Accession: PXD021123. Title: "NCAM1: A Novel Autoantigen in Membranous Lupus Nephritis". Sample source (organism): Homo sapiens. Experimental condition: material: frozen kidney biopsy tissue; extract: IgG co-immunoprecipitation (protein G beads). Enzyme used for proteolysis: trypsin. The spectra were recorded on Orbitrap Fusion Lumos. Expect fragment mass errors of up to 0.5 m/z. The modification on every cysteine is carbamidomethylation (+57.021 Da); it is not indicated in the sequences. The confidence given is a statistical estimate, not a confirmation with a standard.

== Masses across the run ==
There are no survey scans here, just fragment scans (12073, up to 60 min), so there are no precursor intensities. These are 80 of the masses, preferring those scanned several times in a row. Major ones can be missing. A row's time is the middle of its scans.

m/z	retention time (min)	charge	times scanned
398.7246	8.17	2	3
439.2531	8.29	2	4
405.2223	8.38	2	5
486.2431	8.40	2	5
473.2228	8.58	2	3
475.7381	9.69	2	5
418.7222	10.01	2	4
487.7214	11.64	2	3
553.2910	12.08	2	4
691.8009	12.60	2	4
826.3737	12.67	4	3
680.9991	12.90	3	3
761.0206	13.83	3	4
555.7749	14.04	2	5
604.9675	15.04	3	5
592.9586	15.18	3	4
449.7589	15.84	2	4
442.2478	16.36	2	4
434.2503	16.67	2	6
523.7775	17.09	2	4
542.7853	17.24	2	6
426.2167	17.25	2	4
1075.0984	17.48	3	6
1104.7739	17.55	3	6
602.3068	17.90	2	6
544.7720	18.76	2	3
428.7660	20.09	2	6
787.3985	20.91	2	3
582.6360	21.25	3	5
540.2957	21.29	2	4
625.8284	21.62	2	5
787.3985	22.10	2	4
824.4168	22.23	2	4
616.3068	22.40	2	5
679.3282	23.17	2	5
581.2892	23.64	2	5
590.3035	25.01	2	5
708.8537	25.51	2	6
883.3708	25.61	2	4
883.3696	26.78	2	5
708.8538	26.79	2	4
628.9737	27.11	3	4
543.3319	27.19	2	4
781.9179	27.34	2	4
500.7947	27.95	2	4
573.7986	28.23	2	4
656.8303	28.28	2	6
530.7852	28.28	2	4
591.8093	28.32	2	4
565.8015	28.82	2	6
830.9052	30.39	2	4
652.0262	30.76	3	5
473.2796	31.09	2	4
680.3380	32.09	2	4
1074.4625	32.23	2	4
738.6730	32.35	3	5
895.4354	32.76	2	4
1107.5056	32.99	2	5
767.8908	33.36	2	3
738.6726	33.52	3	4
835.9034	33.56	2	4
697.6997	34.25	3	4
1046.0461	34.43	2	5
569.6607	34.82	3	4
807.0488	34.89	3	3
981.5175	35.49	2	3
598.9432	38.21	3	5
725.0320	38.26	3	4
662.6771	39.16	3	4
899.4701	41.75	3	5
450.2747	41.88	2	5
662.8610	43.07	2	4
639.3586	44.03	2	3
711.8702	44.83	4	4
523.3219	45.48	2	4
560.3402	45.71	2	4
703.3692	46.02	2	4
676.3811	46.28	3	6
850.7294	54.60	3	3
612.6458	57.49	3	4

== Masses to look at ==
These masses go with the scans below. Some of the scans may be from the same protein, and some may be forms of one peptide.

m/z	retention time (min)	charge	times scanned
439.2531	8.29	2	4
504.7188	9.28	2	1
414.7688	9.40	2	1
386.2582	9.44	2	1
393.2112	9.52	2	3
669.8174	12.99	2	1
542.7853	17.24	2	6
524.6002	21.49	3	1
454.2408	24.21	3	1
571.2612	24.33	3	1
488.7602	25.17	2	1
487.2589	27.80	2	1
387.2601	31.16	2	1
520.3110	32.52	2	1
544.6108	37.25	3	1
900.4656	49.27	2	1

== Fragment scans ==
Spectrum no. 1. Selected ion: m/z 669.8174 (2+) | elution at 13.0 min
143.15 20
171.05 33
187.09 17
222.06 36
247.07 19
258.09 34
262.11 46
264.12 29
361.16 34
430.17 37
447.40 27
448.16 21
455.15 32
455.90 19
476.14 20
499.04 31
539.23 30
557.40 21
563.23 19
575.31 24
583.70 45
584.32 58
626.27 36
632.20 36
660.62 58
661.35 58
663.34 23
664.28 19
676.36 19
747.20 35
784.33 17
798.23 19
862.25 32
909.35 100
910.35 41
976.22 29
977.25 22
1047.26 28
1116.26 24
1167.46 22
Proposed sequence: GDP(ox)GSP(ox)GISPP(ox)GPR
Reliability: unlikely
Could also be: none in contention
Source protein: Collagen alpha-4(IV) chain (COL4A4, P53420), if the peptide is right
Marked peaks: a3 258.09, b5 430.17, y9++ 455.15, y10++ 499.04, y5 539.23, y12++ 583.70, y6 626.27, precursor-H2O++ 660.62, y9 909.35, y9 isotope 910.35

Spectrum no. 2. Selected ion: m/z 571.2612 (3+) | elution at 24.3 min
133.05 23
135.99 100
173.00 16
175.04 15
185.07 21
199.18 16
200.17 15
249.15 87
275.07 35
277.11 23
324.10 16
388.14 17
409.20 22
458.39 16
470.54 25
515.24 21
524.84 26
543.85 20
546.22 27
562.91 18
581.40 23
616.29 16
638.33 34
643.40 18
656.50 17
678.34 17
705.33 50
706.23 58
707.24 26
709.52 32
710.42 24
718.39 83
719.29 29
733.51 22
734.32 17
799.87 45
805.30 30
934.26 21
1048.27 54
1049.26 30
Proposed sequence: IYCNINEVCHYAR
Reliability: confident
Could also be: none in contention
Source protein: Collagen alpha-6(IV) chain (COL4A6, Q14031)
Marked peaks: immonium Y 135.99, y1 175.04, a2 249.15, b2 277.11, y9+++ 388.14, y3 409.20, y8++ 524.84, y4 546.22, y9++ 581.40, y10++ 638.33, b10-H2O++ 643.40, y5 706.23, y5 isotope 707.24, y11++ 718.39, y12++ 799.87, y6 805.30, y7 934.26, y8 1048.27, y8 isotope 1049.26

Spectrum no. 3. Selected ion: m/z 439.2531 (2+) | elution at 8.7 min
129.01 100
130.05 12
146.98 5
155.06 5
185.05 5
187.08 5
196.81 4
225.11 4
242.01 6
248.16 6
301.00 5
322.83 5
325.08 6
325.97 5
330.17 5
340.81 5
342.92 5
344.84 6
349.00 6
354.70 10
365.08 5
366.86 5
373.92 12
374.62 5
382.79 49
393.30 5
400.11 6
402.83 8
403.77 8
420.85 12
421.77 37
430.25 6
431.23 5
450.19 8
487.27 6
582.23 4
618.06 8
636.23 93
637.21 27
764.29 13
Proposed sequence: LKGETTTK
Reliability: confident
Could also be: none in contention
Source protein: Immunoglobulin G-binding protein G (spg, P06654, Streptococcus sp.), a common contaminant
Marked peaks: y1-H2O 129.01, y1 146.98, b2-NH3 225.11, b2 242.01, y2 248.16, y3 349.00, y7++ 382.79, a4 400.11, precursor-H2O++ 430.25, y4 450.19, y6 636.23, y6 isotope 637.21, y7 764.29

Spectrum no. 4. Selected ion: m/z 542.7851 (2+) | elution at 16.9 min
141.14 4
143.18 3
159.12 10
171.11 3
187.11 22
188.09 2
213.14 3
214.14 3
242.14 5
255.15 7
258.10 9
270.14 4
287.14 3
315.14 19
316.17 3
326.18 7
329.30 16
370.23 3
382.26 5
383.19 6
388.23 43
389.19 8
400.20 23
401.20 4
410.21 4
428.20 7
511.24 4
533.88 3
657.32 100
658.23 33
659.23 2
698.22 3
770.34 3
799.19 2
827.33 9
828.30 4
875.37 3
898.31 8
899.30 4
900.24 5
Proposed sequence: GTVGPSGEPGVK
Reliability: probable
Could also be: none in contention
Source protein: Collagen alpha-1(XXVI) chain (COL26A1, Q96A83)
Marked peaks: b2-H2O 141.14, b2 159.12, b3 258.10, a4 287.14, b4 315.14, y4-H2O 382.26, y4-NH3 383.19, y4 400.20, y4 isotope 401.20, y5-H2O 511.24, precursor-H2O++ 533.88, a8 657.32, y8 770.34, y9 827.33, y9 isotope 828.30

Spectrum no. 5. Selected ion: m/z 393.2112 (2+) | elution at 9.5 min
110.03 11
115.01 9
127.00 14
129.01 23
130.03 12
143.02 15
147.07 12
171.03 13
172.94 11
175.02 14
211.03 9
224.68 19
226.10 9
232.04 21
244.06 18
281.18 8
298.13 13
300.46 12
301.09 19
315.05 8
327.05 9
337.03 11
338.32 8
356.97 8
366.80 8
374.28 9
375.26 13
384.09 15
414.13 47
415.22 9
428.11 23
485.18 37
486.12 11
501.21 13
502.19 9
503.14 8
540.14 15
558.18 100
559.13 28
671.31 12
Proposed sequence: NLAEPNK
Reliability: probable
Could also be: none in contention
Marked peaks: y1-H2O 129.01, y1 147.07, b2-NH3 211.03, y2-NH3 or y4++ 244.06, b3-H2O 281.18, precursor-H2O++ 384.09, b4 428.11, y5 558.18, y5 isotope 559.13, y6 671.31

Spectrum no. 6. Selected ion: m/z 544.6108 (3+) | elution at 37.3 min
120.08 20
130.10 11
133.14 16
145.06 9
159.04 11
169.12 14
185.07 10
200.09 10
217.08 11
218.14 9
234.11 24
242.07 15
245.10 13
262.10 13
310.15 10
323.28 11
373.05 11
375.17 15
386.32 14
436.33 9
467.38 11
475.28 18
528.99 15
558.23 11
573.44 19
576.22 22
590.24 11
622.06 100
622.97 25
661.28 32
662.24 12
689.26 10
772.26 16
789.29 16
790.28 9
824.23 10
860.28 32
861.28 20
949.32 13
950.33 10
Proposed sequence: NFINSPVAQADWAAK
Reliability: confident
Could also be: none in contention
Source protein: Myosin-11 (MYH11, P35749)
Marked peaks: immonium F 120.08, y3++ 145.06, immonium W 159.04, y2-H2O 200.09, y2 218.14, a2 234.11, b2-NH3 or b4++ 245.10, b2 262.10, b3 375.17, y4 475.28, y10++ 528.99, b5-H2O 558.23, b5 576.22, y5 590.24, y6 661.28, y6 isotope 662.24, b7 or y7-NH3 772.26, y7 789.29, y7 isotope 790.28, y8 860.28, y8 isotope 861.28

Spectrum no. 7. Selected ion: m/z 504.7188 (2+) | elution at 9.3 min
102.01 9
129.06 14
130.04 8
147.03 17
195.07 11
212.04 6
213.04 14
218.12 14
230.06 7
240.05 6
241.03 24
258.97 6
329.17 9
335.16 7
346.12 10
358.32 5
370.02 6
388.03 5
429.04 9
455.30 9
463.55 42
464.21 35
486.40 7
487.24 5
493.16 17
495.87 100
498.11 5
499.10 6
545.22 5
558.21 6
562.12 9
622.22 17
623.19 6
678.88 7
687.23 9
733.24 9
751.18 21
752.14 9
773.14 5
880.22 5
Proposed sequence: QEEEM(ox)QAK
Reliability: confident
Could also be: none in contention
Source protein: Myosin-11 (MYH11, P35749)
Marked peaks: y1-H2O 129.06, y1 147.03, y2 218.12, a2 230.06, b2-H2O 240.05, b2-NH3 241.03, y3-NH3 329.17, y3 346.12, b3-NH3 370.02, y4 493.16, precursor-H2O++ 495.87, b4-H2O 498.11, b4-NH3 499.10, y5 622.22, y5 isotope 623.19, y6-H2O 733.24, y6 751.18, y6 isotope 752.14, b6-H2O 773.14, y7 880.22

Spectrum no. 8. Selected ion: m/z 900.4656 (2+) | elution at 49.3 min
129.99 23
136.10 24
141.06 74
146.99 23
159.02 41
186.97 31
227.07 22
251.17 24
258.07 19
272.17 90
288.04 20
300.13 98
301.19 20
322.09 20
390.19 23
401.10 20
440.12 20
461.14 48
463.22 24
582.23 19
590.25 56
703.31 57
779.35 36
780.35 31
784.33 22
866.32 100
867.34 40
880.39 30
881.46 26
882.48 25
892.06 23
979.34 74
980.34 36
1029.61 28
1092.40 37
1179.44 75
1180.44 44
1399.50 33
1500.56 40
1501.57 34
Proposed sequence: LWTGYSLLYLEGQEK
Reliability: confident
Could also be: none in contention
Source protein: Collagen alpha-4(IV) chain (COL4A4, P53420)
Marked peaks: y1-NH3 129.99, immonium Y 136.10, y1 146.99, immonium W 159.02, y2-H2O 258.07, a2 272.17, b2 300.13, b3 401.10, b4-H2O 440.12, y4 461.14, y5 590.25, y6 703.31, y7 866.32, y7 isotope 867.34, y8 979.34, y8 isotope 980.34, y9 1092.40, y10 1179.44, y10 isotope 1180.44, y12 1399.50, y13 1500.56, y13 isotope 1501.57

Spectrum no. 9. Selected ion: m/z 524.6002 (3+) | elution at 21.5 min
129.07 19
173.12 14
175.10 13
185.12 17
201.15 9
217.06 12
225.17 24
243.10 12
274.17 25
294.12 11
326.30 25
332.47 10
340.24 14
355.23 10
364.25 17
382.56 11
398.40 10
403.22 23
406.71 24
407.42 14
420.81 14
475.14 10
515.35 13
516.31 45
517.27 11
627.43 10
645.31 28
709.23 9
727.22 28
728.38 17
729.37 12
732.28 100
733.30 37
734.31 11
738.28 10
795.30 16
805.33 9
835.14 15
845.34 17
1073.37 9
Proposed sequence: NKHESMISELEVR
Reliability: confident
Could also be: none in contention
Source protein: Myosin-11 (MYH11, P35749)
Marked peaks: y1 175.10, b2-H2O 225.17, b2 243.10, y2 274.17, b6-H2O++ 355.23, b6++ 364.25, y3 403.22, b7++ 420.81, y4 516.31, y4 isotope 517.27, y5 645.31, b6 727.22, b6 isotope 728.38, y6 732.28, y6 isotope 733.30, y7 845.34

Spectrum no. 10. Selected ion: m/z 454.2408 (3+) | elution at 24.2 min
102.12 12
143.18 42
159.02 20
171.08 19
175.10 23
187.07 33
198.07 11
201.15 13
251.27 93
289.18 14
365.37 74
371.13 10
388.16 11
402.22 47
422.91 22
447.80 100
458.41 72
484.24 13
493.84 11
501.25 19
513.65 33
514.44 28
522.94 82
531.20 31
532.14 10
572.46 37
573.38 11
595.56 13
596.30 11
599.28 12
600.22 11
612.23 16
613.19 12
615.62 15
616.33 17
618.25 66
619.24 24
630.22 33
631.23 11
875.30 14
Proposed sequence: ESVGKQATGEVAGK
Reliability: possible
Could also be: none in contention
Source protein: FERM and PDZ domain-containing protein 3 (FRMPD3, Q5JV73), if the peptide is right
Marked peaks: a1 102.12, b5++ 251.27, b5-NH3 484.24, b5 501.25, b6-NH3 612.23, y13++ 616.33

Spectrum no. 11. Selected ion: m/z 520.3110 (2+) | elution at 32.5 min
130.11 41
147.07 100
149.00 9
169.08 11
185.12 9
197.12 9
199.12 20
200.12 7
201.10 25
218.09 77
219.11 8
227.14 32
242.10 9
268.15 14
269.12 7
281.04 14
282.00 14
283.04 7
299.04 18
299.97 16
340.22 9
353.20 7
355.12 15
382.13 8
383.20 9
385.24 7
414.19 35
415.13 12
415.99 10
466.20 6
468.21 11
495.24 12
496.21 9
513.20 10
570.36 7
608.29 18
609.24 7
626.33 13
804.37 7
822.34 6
Proposed sequence: ILLQGTPVAQ
Reliability: confident
Could also be: none in contention
Source protein: Complement C3 (C3, P01024)
Marked peaks: y1 147.07, a2 199.12, y2-NH3 201.10, y2 218.09, b2 227.14, y3-H2O 299.04, b3 340.22, y4 414.19, y4 isotope 415.13, b4 468.21, b6-H2O 608.29, b6 626.33, b8-H2O 804.37, b8 822.34

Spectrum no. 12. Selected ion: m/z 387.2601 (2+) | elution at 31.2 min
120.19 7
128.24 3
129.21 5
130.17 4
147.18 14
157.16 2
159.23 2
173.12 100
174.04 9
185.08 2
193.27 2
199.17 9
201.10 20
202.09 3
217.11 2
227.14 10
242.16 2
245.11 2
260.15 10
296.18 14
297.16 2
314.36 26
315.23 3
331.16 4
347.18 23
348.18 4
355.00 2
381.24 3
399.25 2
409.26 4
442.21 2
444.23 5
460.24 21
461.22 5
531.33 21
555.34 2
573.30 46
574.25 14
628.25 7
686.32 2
Proposed sequence: SLLLSIK
Reliability: confident
Could also be: none in contention
Source protein: Keratin, type I cytoskeletal 9 (KRT9, P35527) (or a close relative), a common contaminant
Marked peaks: y1 147.18, a2 173.12, b2 201.10, y2-H2O 242.16, y2 260.15, b3-H2O 296.18, y3 347.18, a4 399.25, b4-H2O 409.26, y4-H2O 442.21, y4 460.24, y4 isotope 461.22, y5-H2O 555.34, y5 573.30, y5 isotope 574.25

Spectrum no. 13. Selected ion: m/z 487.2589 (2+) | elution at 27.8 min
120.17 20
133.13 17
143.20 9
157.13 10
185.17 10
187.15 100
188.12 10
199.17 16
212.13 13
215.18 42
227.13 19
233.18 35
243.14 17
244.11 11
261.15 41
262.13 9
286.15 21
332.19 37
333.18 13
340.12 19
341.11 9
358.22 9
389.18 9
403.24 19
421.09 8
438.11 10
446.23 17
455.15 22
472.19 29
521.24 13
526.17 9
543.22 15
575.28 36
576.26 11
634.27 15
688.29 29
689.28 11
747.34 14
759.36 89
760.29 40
Proposed sequence: LFAVAPNQN
Reliability: confident
Could also be: none in contention
Source protein: Collagen alpha-2(VI) chain (COL6A2, P12110)
Marked peaks: immonium F 120.17, y1 133.13, a2 233.18, b2-H2O or y2-H2O 243.14, y2 or b2 261.15, b3 332.19, a4 403.24, y4-NH3 455.15, y4 472.19, y5-NH3 526.17, y5 543.22

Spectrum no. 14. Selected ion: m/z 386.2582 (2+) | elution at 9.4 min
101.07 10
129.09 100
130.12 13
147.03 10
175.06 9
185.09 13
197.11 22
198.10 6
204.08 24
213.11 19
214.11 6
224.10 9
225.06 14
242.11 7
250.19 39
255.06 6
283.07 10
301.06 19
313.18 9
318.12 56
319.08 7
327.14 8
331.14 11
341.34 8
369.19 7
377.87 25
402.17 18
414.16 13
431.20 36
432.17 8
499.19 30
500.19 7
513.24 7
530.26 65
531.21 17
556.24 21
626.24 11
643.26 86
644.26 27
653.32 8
Proposed sequence: KLVINGK
Reliability: confident
Could also be: none in contention
Source protein: Immunoglobulin G-binding protein G (spg, P06654, Streptococcus sp.), a common contaminant
Marked peaks: a1 101.07, y1-H2O 129.09, y1 147.03, y2 204.08, b2-H2O 224.10, b2-NH3 225.06, b2 242.11, y3-NH3 301.06, a3 313.18, y3 318.12, b3 341.34, y4-NH3 414.16, y4 431.20, y4 isotope 432.17, y5-NH3 513.24, y5 530.26, y5 isotope 531.21, y6 643.26, y6 isotope 644.26

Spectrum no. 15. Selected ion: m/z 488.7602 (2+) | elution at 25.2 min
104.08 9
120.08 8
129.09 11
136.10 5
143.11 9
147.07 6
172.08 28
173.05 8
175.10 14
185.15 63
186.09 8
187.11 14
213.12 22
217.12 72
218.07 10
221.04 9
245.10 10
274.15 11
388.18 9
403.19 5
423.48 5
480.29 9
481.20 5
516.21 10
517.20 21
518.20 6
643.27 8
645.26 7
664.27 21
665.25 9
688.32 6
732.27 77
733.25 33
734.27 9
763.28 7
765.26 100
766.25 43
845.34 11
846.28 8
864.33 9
Relative to scan 9, this peptide measures about 595.27 Da lighter. The peaks in common include scan 9's y1, y2, y3, y4, y5, y6 and y7.
Proposed sequence: MISELEVR
Reliability: confident
Could also be: none in contention
Source protein: Myosin-11 (MYH11, P35749)
Marked peaks: y1 175.10, a2 217.12, b2 245.10, y2 274.15, y3 403.19, y4 516.21, y5 645.26, y6 732.27, y6 isotope 733.25, y7 845.34

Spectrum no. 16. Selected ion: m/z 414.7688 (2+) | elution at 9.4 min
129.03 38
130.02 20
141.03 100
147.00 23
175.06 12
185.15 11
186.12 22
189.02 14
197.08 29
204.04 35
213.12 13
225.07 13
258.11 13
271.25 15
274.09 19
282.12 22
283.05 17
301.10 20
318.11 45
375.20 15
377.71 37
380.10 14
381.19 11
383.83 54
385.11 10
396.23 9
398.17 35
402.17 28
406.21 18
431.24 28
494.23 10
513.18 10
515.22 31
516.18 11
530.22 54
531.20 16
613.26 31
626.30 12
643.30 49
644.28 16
Proposed sequence: KGIVNAVK
Reliability: confident
Could also be: none in contention
Source protein: NADH dehydrogenase [ubiquinone] 1 alpha subcomplex subunit 9, mitochondrial (NDUFA9, Q16795)
Marked peaks: y1-H2O 129.03, y1 147.00, b2 186.12, b3-NH3 282.12, b4-H2O 380.10, b4 398.17, y4 431.24, b5-H2O 494.23, y5-NH3 513.18, y5 530.22, y5 isotope 531.20, y6-NH3 626.30, y6 643.30, y6 isotope 644.28

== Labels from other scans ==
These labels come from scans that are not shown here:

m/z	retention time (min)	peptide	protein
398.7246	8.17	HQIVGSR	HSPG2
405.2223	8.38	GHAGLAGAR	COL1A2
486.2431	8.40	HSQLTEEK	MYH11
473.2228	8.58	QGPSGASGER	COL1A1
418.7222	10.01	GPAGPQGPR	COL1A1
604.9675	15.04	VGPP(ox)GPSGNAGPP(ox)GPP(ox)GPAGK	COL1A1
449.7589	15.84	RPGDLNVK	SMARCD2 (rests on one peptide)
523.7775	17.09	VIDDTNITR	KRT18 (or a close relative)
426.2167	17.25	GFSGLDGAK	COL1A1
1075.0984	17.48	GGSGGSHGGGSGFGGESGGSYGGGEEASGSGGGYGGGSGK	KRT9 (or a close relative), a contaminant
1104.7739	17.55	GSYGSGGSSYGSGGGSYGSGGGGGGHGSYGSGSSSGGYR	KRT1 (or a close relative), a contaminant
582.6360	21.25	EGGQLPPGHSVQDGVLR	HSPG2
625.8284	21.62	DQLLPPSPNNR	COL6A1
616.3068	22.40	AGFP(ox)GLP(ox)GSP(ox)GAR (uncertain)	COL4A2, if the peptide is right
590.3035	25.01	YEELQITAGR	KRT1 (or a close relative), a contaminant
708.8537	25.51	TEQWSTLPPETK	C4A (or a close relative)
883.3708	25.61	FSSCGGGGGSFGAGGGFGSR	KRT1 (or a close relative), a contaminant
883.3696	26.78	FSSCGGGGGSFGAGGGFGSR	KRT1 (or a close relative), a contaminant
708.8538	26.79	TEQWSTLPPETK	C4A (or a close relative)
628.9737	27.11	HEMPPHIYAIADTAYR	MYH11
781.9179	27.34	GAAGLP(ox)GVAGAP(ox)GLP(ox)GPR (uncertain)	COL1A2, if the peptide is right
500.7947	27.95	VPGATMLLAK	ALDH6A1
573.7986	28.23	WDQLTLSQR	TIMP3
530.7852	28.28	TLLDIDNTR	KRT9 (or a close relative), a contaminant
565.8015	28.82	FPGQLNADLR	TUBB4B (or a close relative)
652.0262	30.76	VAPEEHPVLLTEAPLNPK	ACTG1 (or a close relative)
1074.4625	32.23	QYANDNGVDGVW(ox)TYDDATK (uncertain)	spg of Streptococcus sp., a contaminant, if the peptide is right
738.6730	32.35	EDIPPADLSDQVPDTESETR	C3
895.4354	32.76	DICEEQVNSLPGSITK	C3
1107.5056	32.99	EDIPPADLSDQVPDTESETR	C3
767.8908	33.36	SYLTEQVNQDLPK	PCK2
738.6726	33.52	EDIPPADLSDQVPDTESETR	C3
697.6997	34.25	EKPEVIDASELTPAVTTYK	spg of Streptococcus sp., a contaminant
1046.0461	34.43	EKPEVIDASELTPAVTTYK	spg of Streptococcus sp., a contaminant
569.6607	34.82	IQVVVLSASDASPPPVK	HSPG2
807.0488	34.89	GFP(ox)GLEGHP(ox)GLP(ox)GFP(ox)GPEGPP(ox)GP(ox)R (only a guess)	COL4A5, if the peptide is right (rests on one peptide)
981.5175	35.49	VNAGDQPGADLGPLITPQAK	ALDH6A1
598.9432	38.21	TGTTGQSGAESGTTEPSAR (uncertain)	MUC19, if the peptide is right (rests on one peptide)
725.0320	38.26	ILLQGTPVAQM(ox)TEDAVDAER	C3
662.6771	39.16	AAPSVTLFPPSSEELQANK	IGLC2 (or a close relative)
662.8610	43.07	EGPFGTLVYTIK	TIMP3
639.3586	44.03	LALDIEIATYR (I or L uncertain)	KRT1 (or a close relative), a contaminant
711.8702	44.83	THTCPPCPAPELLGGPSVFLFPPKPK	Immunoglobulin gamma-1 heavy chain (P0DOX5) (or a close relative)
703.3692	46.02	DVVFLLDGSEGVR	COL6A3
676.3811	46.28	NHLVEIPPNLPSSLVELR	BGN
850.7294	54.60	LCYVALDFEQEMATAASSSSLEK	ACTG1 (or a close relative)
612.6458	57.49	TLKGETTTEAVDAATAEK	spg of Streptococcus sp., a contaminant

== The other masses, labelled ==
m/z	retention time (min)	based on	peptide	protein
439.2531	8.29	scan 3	LKGETTTK	spg of Streptococcus sp., a contaminant
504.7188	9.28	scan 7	QEEEM(ox)QAK	MYH11
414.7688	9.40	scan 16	KGIVNAVK	NDUFA9
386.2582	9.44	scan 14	KLVINGK	spg of Streptococcus sp., a contaminant
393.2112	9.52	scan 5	NLAEPNK	-
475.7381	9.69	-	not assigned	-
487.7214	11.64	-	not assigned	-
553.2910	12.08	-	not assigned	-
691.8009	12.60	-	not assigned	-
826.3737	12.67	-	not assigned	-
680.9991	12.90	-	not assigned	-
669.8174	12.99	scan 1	GDP(ox)GSP(ox)GISPP(ox)GPR (only a guess)	COL4A4, if the peptide is right
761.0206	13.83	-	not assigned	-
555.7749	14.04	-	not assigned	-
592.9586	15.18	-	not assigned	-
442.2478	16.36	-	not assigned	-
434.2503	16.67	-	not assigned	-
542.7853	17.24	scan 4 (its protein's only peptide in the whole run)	GTVGPSGEPGVK	COL26A1 (rests on one peptide)
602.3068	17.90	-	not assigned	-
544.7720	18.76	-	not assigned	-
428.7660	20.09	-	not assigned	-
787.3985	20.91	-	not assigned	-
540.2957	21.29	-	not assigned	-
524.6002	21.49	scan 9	NKHESMISELEVR	MYH11
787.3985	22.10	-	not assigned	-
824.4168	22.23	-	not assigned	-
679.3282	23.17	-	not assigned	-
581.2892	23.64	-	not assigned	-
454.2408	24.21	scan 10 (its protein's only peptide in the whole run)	ESVGKQATGEVAGK (only a guess)	FRMPD3, if the peptide is right (rests on one peptide)
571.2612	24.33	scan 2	IYCNINEVCHYAR	COL4A6
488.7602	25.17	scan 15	MISELEVR	MYH11
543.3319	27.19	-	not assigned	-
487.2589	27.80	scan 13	LFAVAPNQN	COL6A2
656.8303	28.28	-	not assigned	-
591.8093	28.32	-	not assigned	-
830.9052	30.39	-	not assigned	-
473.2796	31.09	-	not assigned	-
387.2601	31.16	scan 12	SLLLSIK	KRT9 (or a close relative), a contaminant
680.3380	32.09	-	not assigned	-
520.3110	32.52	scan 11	ILLQGTPVAQ	C3
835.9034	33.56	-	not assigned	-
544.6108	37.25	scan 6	NFINSPVAQADWAAK	MYH11
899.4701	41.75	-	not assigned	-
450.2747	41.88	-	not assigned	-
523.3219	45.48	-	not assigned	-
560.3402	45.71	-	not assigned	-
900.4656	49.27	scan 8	LWTGYSLLYLEGQEK	COL4A4

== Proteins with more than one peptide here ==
- Scans 3 and 14: 2 peptides of Immunoglobulin G-binding protein G (spg, P06654, Streptococcus sp.), a common contaminant. These scans cover residues 300-306 and 308-315 of its 448 residues.
- Scans 6, 7, 9 and 15: 4 peptides of Myosin-11 (MYH11, P35749). These scans cover residues 19-33, 850-857 and 1030-1042 of its 1972 residues.